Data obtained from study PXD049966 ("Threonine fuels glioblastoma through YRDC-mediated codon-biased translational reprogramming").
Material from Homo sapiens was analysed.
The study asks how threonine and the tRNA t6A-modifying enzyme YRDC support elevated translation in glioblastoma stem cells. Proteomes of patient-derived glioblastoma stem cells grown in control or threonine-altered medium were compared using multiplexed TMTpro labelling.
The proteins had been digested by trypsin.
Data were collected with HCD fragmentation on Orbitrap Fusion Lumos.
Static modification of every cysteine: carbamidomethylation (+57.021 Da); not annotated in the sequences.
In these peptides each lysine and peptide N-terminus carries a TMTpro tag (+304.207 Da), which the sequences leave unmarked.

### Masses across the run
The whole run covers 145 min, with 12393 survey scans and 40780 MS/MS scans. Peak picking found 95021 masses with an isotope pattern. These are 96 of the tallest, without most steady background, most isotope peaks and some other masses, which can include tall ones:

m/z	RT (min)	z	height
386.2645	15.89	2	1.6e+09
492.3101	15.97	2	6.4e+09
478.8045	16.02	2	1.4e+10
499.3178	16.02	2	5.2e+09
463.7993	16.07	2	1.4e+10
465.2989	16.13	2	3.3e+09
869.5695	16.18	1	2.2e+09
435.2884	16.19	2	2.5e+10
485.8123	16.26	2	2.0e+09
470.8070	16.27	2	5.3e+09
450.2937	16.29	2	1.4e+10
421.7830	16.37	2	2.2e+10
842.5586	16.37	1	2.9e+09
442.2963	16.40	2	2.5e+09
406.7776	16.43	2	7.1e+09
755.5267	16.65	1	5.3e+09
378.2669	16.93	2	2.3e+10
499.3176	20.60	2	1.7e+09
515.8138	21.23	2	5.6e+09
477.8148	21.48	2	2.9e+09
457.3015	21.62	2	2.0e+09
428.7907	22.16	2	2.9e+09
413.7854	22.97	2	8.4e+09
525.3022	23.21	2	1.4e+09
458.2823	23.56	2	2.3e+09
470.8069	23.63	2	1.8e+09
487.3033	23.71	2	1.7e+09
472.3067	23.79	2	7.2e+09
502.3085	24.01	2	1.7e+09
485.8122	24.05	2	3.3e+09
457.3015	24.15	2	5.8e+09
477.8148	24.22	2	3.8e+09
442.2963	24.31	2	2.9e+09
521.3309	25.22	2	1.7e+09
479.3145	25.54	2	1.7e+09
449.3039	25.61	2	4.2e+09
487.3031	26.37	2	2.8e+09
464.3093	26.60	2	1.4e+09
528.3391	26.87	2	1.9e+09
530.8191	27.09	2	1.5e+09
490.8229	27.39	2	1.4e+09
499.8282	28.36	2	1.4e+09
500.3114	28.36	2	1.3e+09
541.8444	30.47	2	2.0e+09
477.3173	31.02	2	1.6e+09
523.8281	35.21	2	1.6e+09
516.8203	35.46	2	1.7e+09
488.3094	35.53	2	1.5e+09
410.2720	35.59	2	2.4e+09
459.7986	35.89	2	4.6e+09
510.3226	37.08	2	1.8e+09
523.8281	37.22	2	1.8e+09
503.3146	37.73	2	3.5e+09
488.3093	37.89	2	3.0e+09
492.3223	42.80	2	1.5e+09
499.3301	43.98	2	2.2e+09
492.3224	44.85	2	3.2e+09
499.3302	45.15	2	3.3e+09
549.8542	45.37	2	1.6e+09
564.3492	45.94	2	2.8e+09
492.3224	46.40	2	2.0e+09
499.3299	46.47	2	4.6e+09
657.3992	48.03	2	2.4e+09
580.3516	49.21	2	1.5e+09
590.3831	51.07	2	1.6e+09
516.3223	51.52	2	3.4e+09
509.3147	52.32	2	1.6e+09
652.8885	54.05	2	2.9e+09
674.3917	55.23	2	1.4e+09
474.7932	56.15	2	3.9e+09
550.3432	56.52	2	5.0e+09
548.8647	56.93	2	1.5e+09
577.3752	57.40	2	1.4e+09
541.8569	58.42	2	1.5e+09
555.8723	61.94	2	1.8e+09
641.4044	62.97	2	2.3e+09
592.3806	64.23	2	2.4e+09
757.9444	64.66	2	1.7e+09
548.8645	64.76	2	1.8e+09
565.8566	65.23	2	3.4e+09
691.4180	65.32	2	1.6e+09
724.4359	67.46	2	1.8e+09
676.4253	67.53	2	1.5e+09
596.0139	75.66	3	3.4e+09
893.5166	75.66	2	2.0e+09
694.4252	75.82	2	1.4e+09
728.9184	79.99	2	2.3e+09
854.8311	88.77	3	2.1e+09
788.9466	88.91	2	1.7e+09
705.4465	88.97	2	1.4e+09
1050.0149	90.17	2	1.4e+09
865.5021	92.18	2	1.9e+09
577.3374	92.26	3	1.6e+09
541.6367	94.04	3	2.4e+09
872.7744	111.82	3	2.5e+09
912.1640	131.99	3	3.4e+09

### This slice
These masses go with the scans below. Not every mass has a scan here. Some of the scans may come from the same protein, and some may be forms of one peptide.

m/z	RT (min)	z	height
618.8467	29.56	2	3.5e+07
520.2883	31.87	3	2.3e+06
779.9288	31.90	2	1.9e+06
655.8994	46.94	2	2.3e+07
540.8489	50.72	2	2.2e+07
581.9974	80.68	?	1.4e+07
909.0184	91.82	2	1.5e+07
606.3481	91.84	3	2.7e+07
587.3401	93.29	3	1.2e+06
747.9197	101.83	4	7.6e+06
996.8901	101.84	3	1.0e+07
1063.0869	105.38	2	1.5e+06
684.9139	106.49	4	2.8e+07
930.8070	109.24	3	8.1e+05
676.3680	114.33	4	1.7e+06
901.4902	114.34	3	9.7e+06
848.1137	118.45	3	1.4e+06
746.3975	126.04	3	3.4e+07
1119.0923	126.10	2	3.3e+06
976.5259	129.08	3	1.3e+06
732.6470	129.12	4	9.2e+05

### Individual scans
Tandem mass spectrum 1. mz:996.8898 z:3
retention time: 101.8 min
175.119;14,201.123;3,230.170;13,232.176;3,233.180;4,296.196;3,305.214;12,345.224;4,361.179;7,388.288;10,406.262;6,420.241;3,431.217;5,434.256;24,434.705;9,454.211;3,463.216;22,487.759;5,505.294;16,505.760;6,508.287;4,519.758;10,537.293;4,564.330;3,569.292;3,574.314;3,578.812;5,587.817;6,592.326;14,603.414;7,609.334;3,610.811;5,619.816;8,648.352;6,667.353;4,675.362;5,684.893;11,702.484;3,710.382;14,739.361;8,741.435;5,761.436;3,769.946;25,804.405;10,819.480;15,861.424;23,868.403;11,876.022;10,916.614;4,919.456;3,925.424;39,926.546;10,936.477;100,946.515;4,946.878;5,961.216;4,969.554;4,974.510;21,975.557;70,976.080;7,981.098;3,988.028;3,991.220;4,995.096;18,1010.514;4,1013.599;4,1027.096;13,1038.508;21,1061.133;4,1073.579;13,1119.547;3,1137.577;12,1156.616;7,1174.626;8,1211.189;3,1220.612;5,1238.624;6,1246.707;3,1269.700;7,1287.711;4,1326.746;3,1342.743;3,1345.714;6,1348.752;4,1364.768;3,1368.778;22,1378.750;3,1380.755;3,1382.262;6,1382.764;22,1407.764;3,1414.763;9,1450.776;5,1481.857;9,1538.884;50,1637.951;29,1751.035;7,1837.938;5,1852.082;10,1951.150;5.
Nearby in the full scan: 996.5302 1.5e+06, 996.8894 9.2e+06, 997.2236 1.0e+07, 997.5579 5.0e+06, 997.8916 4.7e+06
Fragment assignments: 175.12 -> y1, 201.12 -> int. VT, 305.21 -> whole tag, 345.22 -> y3, 406.26 -> a1, 434.26 -> b1, 505.29 -> b2, 508.29 -> y4, 564.33 -> a3, 574.31 -> b3-H2O, 592.33 -> b3, 603.41 -> int. GLK, 609.33 -> y5, 675.36 -> b4-CH4SO, 684.89 -> y9^2, 702.48 -> int. VGLK, 710.38 -> y6, 739.36 -> b4, 741.44 -> y10^2, 761.44 -> y11-NH3^2, 769.95 -> y11^2, 804.41 -> b5-CH4SO, 819.48 -> y12^2, 861.42 -> b6-CH4SO, 868.40 -> b5, 876.02 -> y13^2, 919.46 -> y8-NH3, 925.42 -> b6, 926.55 -> y14^2, 936.48 -> y8, 974.51 -> b7-CH4SO, 975.56 -> prec-CH4SO^3, 976.08 -> y15^2, 991.22 -> prec-NH3^3, 1010.51 -> a7, 1027.10 -> b14^2, 1038.51 -> b7, 1061.13 -> y17^2, 1073.58 -> b8-CH4SO, 1137.58 -> b8, 1174.63 -> b9-CH4SO, 1220.61 -> b9-H2O, 1238.62 -> b9, 1269.70 -> y21-NH3^2, 1287.71 -> b10-CH4SO, 1368.78 -> y9, 1407.76 -> b21^2, 1450.78 -> b11, 1481.86 -> y10, 1538.88 -> y11, 1637.95 -> y12, 1751.04 -> y13, 1852.08 -> y14, 1951.15 -> y15
Peptide call: EASM[Oxidation]EGIVTIVGLKPETTYAVR
ID confidence: 0.99

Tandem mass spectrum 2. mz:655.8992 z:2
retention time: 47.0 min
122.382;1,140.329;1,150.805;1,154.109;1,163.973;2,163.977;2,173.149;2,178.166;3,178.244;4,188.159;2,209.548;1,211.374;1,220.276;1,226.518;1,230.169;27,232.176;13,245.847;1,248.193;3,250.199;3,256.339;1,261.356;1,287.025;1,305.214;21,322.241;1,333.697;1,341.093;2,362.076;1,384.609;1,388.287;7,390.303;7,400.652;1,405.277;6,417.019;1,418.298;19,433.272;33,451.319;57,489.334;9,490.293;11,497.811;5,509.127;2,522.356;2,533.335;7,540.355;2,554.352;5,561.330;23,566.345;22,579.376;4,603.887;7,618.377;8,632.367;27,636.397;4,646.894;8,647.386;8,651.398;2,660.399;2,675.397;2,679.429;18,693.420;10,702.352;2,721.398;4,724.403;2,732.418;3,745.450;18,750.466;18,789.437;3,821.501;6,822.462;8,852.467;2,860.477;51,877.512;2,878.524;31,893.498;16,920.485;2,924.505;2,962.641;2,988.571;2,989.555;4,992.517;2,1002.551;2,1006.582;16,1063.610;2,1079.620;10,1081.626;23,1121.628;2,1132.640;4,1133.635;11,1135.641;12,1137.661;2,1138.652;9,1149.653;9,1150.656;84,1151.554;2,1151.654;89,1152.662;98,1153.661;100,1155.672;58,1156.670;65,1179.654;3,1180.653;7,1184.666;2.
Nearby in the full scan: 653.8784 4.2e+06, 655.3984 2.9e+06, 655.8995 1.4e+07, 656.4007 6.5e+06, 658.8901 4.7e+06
Fragment assignments: 305.21 -> whole tag, 390.30 -> a1, 418.30 -> b1, 451.32 -> y1, 489.33 -> b2, 522.36 -> y2, 618.38 -> b3, 636.40 -> y3, 646.89 -> prec-H2O^2, 647.39 -> prec-NH3^2, 675.40 -> b4, 693.42 -> y4, 789.44 -> b5, 822.46 -> y5, 860.48 -> b6, 893.50 -> y6
Peptide call: LAEGNAK
ID confidence: 0.60
Runners-up: ALEGNAK (prob. 0.15); something unlisted (prob. 0.25)
The peaks leave doubt about the order of one residue pair.

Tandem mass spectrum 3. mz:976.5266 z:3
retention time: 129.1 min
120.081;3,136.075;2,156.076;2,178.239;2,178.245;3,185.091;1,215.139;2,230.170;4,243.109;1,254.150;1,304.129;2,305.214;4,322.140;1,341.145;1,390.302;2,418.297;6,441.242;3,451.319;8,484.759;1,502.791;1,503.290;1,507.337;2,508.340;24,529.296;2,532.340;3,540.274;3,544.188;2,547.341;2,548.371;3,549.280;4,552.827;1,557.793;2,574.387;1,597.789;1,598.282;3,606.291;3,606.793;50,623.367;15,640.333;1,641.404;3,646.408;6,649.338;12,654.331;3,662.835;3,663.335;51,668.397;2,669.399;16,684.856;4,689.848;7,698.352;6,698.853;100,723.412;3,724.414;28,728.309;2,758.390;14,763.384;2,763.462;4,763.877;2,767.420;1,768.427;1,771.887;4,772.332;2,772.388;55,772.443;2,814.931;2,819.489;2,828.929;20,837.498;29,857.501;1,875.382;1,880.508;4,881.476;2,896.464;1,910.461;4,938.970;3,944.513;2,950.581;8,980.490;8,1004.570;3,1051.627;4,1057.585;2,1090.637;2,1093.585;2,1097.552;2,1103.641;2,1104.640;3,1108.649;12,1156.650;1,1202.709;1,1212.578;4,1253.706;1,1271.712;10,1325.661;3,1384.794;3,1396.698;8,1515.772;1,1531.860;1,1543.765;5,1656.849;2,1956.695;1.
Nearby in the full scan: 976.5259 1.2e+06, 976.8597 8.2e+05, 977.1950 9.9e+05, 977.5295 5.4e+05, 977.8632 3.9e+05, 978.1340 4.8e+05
Fragment assignments: 120.08 -> Imm-F, 136.08 -> Imm-Y, 215.14 -> int. TI, 304.13 -> int. YGT-H2O, 305.21 -> whole tag, 322.14 -> int. YGT, 390.30 -> a1, 418.30 -> b1, 441.24 -> b5^2, 451.32 -> y1, 484.76 -> b6^2, 508.34 -> y2, 532.34 -> b2, 540.27 -> b7-H2O^2, 544.19 -> int. PDSED, 549.28 -> b7^2, 597.79 -> b8-H2O^2, 598.28 -> b8-NH3^2, 606.79 -> b8^2, 623.37 -> y3, 641.40 -> a3, 654.33 -> b9-H2O^2, 663.34 -> b9^2, 669.40 -> b3, 689.85 -> b10-H2O^2, 698.85 -> b10^2, 724.41 -> y4, 763.38 -> b11-H2O^2, 763.88 -> b11-NH3^2, 772.39 -> b11^2, 819.49 -> y5-H2O, 828.93 -> b12^2, 837.50 -> y5, 881.48 -> b5, 910.46 -> b13^2, 938.97 -> b14^2, 950.58 -> y6, 980.49 -> b15-H2O^2, 1051.63 -> y7, 1090.64 -> y8-H2O, 1097.55 -> b7, 1108.65 -> y8, 1212.58 -> b8, 1253.71 -> y9-H2O, 1271.71 -> y9, 1325.66 -> b9, 1384.79 -> y10, 1396.70 -> b10, 1515.77 -> a11, 1531.86 -> y11, 1543.77 -> b11, 1656.85 -> b12
Peptide call: INHPDSEDLAFLYGTILTDGK
ID confidence: 0.99

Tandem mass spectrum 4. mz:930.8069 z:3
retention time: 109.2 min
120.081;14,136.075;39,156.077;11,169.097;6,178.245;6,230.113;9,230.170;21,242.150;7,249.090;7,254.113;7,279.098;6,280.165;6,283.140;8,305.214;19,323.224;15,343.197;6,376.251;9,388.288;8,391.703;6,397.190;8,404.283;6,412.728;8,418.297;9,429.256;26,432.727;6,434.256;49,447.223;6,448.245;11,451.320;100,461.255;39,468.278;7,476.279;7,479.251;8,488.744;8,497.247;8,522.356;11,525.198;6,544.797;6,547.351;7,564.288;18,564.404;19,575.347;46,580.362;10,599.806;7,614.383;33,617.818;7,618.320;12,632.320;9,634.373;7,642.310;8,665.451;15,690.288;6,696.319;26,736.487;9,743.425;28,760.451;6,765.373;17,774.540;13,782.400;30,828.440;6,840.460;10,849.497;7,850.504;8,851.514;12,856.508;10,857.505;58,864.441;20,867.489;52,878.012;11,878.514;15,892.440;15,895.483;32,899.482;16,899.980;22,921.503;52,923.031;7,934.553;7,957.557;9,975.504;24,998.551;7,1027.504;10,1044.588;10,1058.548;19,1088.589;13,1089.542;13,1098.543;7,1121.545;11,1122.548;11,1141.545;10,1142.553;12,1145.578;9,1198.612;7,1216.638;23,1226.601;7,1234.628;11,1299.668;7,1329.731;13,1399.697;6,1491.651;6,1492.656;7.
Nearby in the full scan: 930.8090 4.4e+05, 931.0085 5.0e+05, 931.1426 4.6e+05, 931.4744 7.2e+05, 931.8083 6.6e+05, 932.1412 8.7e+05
Fragment assignments: 136.08 -> Imm-Y, 305.21 -> whole tag, 343.20 -> int. TQL, 434.26 -> b1, 451.32 -> y1, 614.38 -> y2, 632.32 -> b3-CH4SO, 696.32 -> b3, 743.43 -> y3, 828.44 -> b5-CH4SO, 856.51 -> y4, 864.44 -> a5, 892.44 -> b5, 957.56 -> y5, 1044.59 -> y6, 1121.55 -> b7, 1122.55 -> b7 isotope, 1234.63 -> b8
Peptide call: EM[Oxidation]DPVTQLYTM[Oxidation]TSTLEYK
ID confidence: 0.99

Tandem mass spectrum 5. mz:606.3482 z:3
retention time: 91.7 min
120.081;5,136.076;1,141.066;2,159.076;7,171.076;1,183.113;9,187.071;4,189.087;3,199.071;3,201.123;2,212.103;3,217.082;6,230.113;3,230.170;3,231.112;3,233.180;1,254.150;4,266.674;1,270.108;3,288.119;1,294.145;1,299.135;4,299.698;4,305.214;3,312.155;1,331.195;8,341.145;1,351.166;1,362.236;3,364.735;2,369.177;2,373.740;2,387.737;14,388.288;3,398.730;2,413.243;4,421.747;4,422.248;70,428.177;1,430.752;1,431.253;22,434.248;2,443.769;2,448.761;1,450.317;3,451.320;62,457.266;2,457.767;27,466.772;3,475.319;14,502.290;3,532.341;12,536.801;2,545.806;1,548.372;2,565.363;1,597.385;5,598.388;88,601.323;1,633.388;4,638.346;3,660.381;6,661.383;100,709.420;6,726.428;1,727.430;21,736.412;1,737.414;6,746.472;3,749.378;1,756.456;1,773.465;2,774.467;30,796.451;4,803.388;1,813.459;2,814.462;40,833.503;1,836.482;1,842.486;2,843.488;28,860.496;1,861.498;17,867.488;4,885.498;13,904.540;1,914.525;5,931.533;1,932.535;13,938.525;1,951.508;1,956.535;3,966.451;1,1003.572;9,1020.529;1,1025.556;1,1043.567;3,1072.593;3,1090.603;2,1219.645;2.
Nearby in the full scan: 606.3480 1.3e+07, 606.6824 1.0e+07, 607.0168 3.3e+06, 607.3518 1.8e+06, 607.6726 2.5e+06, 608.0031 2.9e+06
Fragment assignments: 120.08 -> Imm-F, 141.07 -> int. SA-H2O, 159.08 -> int. SA, 183.11 -> int. IS-H2O, 187.07 -> int. GE, 189.09 -> int. SE-CO, 199.07 -> int. SE-H2O, 201.12 -> int. IS, 212.10 -> int. SAA-H2O, 217.08 -> int. SE, 230.11 -> int. SAA, 270.11 -> int. ASE-H2O, 288.12 -> int. ASE, 299.70 -> y2^2, 305.21 -> whole tag, 362.24 -> b1, 398.73 -> y4-H2O^2, 434.25 -> y5-H2O^2, 451.32 -> y1, 475.32 -> b2, 532.34 -> b3, 598.39 -> y2, 633.39 -> a4, 661.38 -> b4, 709.42 -> y3-H2O, 727.43 -> y3, 746.47 -> a5, 756.46 -> b5-H2O, 774.47 -> b5, 796.45 -> y4-H2O, 814.46 -> y4, 833.50 -> a6, 843.49 -> b6-H2O, 861.50 -> b6, 867.49 -> y5-H2O, 885.50 -> y5, 904.54 -> a7, 914.53 -> b7-H2O, 932.54 -> b7, 938.53 -> y6-H2O, 956.54 -> y6, 1003.57 -> b8, 1025.56 -> y7-H2O, 1043.57 -> y7, 1072.59 -> b9-H2O, 1090.60 -> b9, 1219.65 -> b10
Peptide call: GLGEISAASEFK
ID confidence: 0.99

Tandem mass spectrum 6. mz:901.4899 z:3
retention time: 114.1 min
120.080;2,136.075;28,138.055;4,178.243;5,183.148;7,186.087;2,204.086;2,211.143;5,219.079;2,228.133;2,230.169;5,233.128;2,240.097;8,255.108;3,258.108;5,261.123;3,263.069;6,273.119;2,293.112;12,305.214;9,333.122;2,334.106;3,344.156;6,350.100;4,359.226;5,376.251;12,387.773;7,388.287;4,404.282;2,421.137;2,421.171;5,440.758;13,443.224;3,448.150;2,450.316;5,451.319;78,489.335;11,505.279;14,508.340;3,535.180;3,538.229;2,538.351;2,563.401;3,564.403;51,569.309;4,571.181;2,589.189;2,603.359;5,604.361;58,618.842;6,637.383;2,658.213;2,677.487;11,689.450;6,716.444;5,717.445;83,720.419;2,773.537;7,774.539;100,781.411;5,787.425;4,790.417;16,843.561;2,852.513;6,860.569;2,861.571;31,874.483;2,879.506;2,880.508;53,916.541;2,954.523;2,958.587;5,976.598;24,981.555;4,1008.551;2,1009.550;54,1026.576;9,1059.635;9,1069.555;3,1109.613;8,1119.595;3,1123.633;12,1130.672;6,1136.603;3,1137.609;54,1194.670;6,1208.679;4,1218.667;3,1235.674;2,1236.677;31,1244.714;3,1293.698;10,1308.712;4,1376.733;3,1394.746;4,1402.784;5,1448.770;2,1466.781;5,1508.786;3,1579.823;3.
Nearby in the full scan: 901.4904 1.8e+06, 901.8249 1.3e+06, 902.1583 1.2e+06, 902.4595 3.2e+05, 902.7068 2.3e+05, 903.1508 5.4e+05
Fragment assignments: 136.08 -> Imm-Y, 183.15 -> int. PL-CO, 186.09 -> int. NA, 211.14 -> int. PL, 219.08 -> int. AM[Oxidation], 228.13 -> int. QV, 240.10 -> int. EQ-H2O, 255.11 -> int. GTN-H2O, 258.11 -> int. EQ, 263.07 -> int. M[Oxidation]D, 273.12 -> int. GTN, 293.11 -> int. YE, 305.21 -> whole tag, 333.12 -> int. NAM[Oxidation], 334.11 -> int. AM[Oxidation]D, 344.16 -> int. GTNA, 350.10 -> int. M[Oxidation]DS, 376.25 -> b1, 387.77 -> y4^2, 421.14 -> int. AM[Oxidation]DS, 421.17 -> int. YEQ, 448.15 -> int. NAM[Oxidation]D, 451.32 -> y1, 489.34 -> b2, 564.40 -> y2, 604.36 -> b3, 677.49 -> y3, 689.45 -> a4, 717.45 -> b4, 774.54 -> y4, 843.56 -> y5-H2O, 852.51 -> a5, 861.57 -> y5, 880.51 -> b5, 958.59 -> y6-H2O, 976.60 -> y6, 981.56 -> a6, 1009.55 -> b6, 1059.64 -> y7-CH4SO, 1109.61 -> a7, 1119.60 -> b7-H2O, 1123.63 -> y7, 1130.67 -> y8-CH4SO, 1137.61 -> b7, 1194.67 -> y8, 1208.68 -> a8, 1218.67 -> b8-H2O, 1236.68 -> b8, 1244.71 -> y9-CH4SO, 1293.70 -> b9, 1308.71 -> y9, 1376.73 -> b10-H2O, 1394.75 -> b10, 1402.78 -> y11-CH4SO, 1448.77 -> y11-H2O, 1466.78 -> y11, 1508.79 -> b11, 1579.82 -> b12
Peptide call: AIDIYEQVGTNAM[Oxidation]DSPLLK
ID confidence: 0.99

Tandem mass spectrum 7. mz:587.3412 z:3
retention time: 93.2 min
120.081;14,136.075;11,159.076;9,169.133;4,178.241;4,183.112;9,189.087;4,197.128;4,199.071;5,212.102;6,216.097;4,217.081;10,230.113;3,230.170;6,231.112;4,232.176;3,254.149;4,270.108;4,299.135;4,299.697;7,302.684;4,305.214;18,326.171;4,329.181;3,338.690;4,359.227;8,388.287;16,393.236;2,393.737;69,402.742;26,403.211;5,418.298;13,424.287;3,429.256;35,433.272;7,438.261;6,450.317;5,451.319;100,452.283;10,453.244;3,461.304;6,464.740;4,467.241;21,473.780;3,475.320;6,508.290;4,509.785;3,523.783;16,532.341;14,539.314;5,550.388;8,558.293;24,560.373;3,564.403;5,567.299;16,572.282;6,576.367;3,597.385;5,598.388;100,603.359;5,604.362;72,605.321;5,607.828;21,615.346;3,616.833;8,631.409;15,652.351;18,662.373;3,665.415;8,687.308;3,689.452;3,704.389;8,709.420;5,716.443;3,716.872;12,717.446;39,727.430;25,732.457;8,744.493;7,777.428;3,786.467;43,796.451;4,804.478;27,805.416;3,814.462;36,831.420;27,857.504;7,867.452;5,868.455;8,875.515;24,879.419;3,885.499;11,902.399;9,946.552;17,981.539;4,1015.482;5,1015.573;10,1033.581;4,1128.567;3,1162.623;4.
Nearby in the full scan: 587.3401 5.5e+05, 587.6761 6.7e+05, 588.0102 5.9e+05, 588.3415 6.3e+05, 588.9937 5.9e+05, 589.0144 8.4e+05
Compared with scan 5, the neutral mass is about 57.02 Da lighter. Shared peaks include that scan's y1, y2, y2^2, y3, y4 and y5. Moved by the same mass: scan 5's b2 to 418.30 (b1 here), b3 to 475.32 (b2 here), b4 to 604.36 (b3 here), b5 to 717.45 (b4 here), b6 to 804.48 (b5 here).
Fragment assignments: 120.08 -> Imm-F, 159.08 -> int. SA, 189.09 -> int. SE-CO, 199.07 -> int. SE-H2O, 212.10 -> int. SAA-H2O, 217.08 -> int. SE, 230.11 -> int. SAA, 299.70 -> y2^2, 305.21 -> whole tag, 418.30 -> b1, 451.32 -> y1, 475.32 -> b2, 576.37 -> a3, 598.39 -> y2, 604.36 -> b3, 689.45 -> a4, 709.42 -> y3-H2O, 717.45 -> b4, 727.43 -> y3, 786.47 -> b5-H2O, 796.45 -> y4-H2O, 804.48 -> b5, 814.46 -> y4, 857.50 -> b6-H2O, 875.52 -> b6, 885.50 -> y5, 946.55 -> b7, 1015.57 -> b8-H2O, 1033.58 -> b8, 1162.62 -> b9
Peptide call: LGEISAASEFK
ID confidence: 0.99

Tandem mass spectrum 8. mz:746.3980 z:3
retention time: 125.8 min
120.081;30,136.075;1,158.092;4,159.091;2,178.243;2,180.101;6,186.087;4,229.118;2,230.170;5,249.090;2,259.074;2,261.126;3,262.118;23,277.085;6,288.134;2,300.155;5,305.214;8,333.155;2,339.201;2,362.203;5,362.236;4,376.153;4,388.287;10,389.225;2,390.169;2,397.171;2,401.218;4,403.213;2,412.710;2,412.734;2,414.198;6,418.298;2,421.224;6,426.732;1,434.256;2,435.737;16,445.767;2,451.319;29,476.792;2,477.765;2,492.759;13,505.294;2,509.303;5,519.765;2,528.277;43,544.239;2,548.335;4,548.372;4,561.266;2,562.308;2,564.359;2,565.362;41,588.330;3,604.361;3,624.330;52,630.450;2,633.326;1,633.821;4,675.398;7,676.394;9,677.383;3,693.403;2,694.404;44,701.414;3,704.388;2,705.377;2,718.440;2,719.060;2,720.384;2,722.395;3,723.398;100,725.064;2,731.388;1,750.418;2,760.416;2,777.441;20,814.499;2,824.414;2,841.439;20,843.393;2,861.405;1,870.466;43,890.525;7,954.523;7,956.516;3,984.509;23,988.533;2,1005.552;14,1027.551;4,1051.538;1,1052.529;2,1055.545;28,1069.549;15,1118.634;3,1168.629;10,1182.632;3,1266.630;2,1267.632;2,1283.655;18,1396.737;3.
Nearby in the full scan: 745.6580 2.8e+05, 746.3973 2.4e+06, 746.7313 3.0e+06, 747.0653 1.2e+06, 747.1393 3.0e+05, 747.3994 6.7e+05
Fragment assignments: 120.08 -> Imm-F, 158.09 -> int. NA-CO, 186.09 -> int. NA, 229.12 -> int. LD, 249.09 -> int. M[Oxidation]E-CO, 259.07 -> int. M[Oxidation]E-H2O, 261.13 -> int. LM[Oxidation], 262.12 -> int. FN, 277.09 -> int. M[Oxidation]E, 300.16 -> int. ALD, 305.21 -> whole tag, 333.16 -> int. FNA, 362.24 -> b1, 376.15 -> int. DLM[Oxidation], 389.23 -> y4-CH4SO^2, 390.17 -> int. LM[Oxidation]E, 412.71 -> y4-NH3^2, 414.20 -> int. NALD, 421.22 -> y4^2, 445.77 -> y5-CH4SO^2, 451.32 -> y1, 477.77 -> y5^2, 509.30 -> b2, 548.34 -> y2-NH3, 565.36 -> y2, 624.33 -> b3, 676.39 -> y3-H2O, 677.38 -> y3-NH3, 694.40 -> y3, 723.40 -> b4, 725.06 -> prec-CH4SO^3, 777.44 -> y4-CH4SO, 824.41 -> y4-NH3, 841.44 -> y4, 870.47 -> b5, 890.53 -> y5-CH4SO, 954.52 -> y5, 956.52 -> a6, 984.51 -> b6, 1005.55 -> y6-CH4SO, 1027.55 -> a7, 1051.54 -> y6-H2O, 1052.53 -> y6-NH3, 1055.55 -> b7, 1069.55 -> y6, 1118.63 -> y7-CH4SO, 1168.63 -> b8, 1182.63 -> y7, 1266.63 -> b9-NH3, 1267.63 -> b9-NH3 isotope, 1283.66 -> b9, 1396.74 -> b10
Peptide call: GFDVFNALDLM[Oxidation]ENK
ID confidence: 0.99

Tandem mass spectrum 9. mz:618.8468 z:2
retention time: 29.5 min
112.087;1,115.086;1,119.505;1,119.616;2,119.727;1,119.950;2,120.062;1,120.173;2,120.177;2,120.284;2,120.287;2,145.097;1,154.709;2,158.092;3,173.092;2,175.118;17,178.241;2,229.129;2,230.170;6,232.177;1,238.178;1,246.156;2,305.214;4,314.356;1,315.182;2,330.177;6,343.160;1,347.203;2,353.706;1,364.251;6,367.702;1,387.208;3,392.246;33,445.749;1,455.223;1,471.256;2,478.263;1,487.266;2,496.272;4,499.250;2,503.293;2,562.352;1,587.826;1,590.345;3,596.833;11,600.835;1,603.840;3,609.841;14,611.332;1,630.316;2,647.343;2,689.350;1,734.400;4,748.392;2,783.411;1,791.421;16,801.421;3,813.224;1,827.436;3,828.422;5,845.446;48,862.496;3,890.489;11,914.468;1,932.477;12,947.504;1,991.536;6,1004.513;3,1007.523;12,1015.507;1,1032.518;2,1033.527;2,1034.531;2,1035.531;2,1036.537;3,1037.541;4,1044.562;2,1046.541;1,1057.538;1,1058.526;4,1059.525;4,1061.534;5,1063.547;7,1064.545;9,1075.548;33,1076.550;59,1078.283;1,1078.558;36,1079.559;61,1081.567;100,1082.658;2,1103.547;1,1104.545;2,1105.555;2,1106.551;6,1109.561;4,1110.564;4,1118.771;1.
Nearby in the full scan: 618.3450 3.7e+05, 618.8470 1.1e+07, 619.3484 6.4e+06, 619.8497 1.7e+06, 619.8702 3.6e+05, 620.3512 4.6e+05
Fragment assignments: 112.09 -> Imm-R-NH3, 158.09 -> y1-NH3, 175.12 -> y1, 229.13 -> y2-NH3, 246.16 -> y2, 305.21 -> whole tag, 330.18 -> y3-NH3, 343.16 -> int. PTGS, 347.20 -> y3, 364.25 -> a1, 392.25 -> b1, 499.25 -> int. PTGSGV, 503.29 -> y5, 562.35 -> a3, 590.35 -> b3, 609.84 -> prec-H2O^2, 630.32 -> y7-NH3, 647.34 -> y7, 734.40 -> b5, 748.39 -> y8, 791.42 -> b6, 827.44 -> y9-H2O, 828.42 -> y9-NH3, 845.45 -> y9, 862.50 -> a7, 890.49 -> b7, 991.54 -> b8, 1044.56 -> b9-H2O
Peptide call: SPTGSGVTAR
ID confidence: 0.99

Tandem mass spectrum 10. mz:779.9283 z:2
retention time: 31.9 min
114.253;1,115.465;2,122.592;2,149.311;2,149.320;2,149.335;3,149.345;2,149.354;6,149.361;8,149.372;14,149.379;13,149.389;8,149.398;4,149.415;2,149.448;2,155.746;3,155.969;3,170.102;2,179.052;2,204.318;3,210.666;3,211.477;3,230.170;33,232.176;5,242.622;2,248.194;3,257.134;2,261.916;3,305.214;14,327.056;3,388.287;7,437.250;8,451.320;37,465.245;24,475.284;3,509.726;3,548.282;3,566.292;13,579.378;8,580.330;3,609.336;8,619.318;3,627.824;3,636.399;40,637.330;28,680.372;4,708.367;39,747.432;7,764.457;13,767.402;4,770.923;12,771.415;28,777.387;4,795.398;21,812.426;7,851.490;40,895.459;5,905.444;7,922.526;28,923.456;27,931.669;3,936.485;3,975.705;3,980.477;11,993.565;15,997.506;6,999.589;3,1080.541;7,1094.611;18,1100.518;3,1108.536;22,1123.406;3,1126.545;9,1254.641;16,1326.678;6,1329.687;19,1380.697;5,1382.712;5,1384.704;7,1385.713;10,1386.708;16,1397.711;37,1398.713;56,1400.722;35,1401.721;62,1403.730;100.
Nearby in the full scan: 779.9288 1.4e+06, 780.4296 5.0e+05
Fragment assignments: 305.21 -> whole tag, 437.25 -> a1, 451.32 -> y1, 465.25 -> b1, 548.28 -> b2-H2O, 566.29 -> b2, 579.38 -> y2, 609.34 -> a3, 619.32 -> b3-H2O, 636.40 -> y3, 637.33 -> b3, 680.37 -> a4, 708.37 -> b4, 747.43 -> y4-NH3, 764.46 -> y4, 767.40 -> a5, 770.92 -> prec-H2O^2, 771.42 -> prec-NH3^2, 777.39 -> b5-H2O, 795.40 -> b5, 851.49 -> y5, 895.46 -> a6, 905.44 -> b6-H2O, 922.53 -> y6, 923.46 -> b6, 980.48 -> b7, 993.57 -> y7, 1080.54 -> a8, 1094.61 -> y8, 1108.54 -> b8
Peptide call: CTAASQGQK
ID confidence: 0.99

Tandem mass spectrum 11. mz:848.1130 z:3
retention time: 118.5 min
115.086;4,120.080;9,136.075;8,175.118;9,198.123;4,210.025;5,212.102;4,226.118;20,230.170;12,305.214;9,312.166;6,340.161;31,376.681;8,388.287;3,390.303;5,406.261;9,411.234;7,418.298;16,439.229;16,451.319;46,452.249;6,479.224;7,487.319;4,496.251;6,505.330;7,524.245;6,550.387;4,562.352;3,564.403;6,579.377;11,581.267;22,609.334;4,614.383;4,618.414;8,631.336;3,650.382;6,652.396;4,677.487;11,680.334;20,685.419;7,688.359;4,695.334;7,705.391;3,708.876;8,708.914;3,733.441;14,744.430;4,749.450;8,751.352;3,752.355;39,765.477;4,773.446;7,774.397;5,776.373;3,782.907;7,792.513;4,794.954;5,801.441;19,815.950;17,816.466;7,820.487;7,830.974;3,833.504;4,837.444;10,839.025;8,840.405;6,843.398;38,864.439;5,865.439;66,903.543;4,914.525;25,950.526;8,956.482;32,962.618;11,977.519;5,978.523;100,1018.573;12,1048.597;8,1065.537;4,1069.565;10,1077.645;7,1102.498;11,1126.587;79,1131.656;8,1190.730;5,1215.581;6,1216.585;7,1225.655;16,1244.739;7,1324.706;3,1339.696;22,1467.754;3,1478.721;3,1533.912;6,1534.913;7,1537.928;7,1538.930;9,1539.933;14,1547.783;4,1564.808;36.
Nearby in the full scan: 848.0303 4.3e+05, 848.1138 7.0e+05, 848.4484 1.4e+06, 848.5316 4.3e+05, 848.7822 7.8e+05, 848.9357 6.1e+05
Fragment assignments: 136.08 -> Imm-Y, 175.12 -> y1, 198.12 -> int. PQ-CO, 226.12 -> int. PQ, 305.21 -> whole tag, 340.16 -> int. PQN, 439.23 -> int. PQNV, 452.25 -> b1, 496.25 -> int. PQNVG, 524.25 -> y4, 581.27 -> y5, 609.33 -> int. PQNVGL, 631.34 -> b4-CH4SO, 680.33 -> y6, 688.36 -> b5-CH4SO, 695.33 -> b4, 752.36 -> b5, 774.40 -> y14-NH3^2, 782.91 -> y14^2, 801.44 -> b6-CH4SO, 837.44 -> a6, 843.40 -> y7, 865.44 -> b6, 914.53 -> b7-CH4SO, 950.53 -> a7, 956.48 -> y8, 978.52 -> b7, 1069.57 -> y9, 1126.59 -> y10, 1225.66 -> y11, 1339.70 -> y12, 1467.75 -> y13, 1547.78 -> y14-NH3, 1564.81 -> y14
Peptide call: M[Oxidation]GGEGLLPQNVGLLYVGGYER
ID confidence: 0.99

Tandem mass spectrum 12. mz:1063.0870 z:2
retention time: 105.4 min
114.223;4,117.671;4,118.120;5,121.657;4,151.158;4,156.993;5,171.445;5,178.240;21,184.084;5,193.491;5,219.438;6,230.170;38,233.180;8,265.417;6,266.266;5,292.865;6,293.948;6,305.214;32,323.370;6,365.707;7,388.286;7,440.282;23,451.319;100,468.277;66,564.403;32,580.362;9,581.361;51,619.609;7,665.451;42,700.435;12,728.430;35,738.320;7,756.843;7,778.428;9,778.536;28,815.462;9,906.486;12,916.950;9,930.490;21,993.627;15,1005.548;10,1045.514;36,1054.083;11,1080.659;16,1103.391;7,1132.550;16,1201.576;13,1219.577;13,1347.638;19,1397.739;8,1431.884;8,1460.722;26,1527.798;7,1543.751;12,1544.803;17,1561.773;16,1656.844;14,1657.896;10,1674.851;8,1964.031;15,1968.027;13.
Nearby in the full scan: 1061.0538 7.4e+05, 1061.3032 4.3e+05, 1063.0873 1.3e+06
Fragment assignments: 305.21 -> whole tag, 440.28 -> a1, 451.32 -> y1, 468.28 -> b1, 564.40 -> y2, 581.36 -> b2, 665.45 -> y3, 700.44 -> a3, 728.43 -> b3, 778.54 -> y4, 815.46 -> b4, 930.49 -> b5, 993.63 -> y6, 1045.51 -> b6, 1054.08 -> prec-H2O^2, 1080.66 -> y7, 1132.55 -> b7, 1201.58 -> b8-H2O, 1219.58 -> b8, 1347.64 -> b9, 1397.74 -> y10, 1460.72 -> b10, 1527.80 -> y11-NH3, 1543.75 -> b11-H2O, 1544.80 -> y11, 1561.77 -> b11, 1656.84 -> b12-H2O, 1657.90 -> y12, 1674.85 -> b12
Peptide call: YIFSDDSSQLTIK
ID confidence: 0.99

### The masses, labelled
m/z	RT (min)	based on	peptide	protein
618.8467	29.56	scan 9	SPTGSGVTAR	L3HYPDH
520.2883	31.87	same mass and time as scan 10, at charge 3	CTAASQGQK	RNGTT
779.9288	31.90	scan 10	CTAASQGQK	RNGTT
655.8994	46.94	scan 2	LAEGNAK (uncertain)	-
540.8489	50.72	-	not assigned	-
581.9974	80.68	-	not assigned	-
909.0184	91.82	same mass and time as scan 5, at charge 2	GLGEISAASEFK	NCAM1
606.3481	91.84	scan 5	GLGEISAASEFK	NCAM1
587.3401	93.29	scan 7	LGEISAASEFK	NCAM1
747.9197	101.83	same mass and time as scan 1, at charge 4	EASM[Oxidation]EGIVTIVGLKPETTYAVR	NCAM1
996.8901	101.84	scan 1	EASM[Oxidation]EGIVTIVGLKPETTYAVR	NCAM1
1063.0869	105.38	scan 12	YIFSDDSSQLTIK	NCAM1
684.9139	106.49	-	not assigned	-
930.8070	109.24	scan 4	EM[Oxidation]DPVTQLYTM[Oxidation]TSTLEYK	ALCAM
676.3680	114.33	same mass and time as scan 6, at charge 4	AIDIYEQVGTNAM[Oxidation]DSPLLK	NAPA
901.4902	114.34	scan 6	AIDIYEQVGTNAM[Oxidation]DSPLLK	NAPA
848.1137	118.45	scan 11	M[Oxidation]GGEGLLPQNVGLLYVGGYER	RNGTT
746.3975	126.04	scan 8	GFDVFNALDLM[Oxidation]ENK	NMT1 (or a close relative)
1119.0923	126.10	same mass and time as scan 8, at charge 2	GFDVFNALDLM[Oxidation]ENK	NMT1 (or a close relative)
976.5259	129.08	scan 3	INHPDSEDLAFLYGTILTDGK	L3HYPDH
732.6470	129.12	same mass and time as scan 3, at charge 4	INHPDSEDLAFLYGTILTDGK	L3HYPDH

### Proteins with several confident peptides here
- Scans 1, 5, 7 and 12: 4 peptides of Neural cell adhesion molecule 1 (NCAM1, P13591). These scans cover residues 263-275, 564-585 and 593-604 of its 858 residues.
- Scans 3 and 9: 2 peptides of Trans-3-hydroxy-L-proline dehydratase (L3HYPDH, Q96EM0). These scans cover residues 229-249 and 271-280 of its 354 residues.
- Scans 10 and 11: 2 peptides of mRNA-capping enzyme (RNGTT, O60942). These scans cover residues 476-496 and 565-573 of its 597 residues.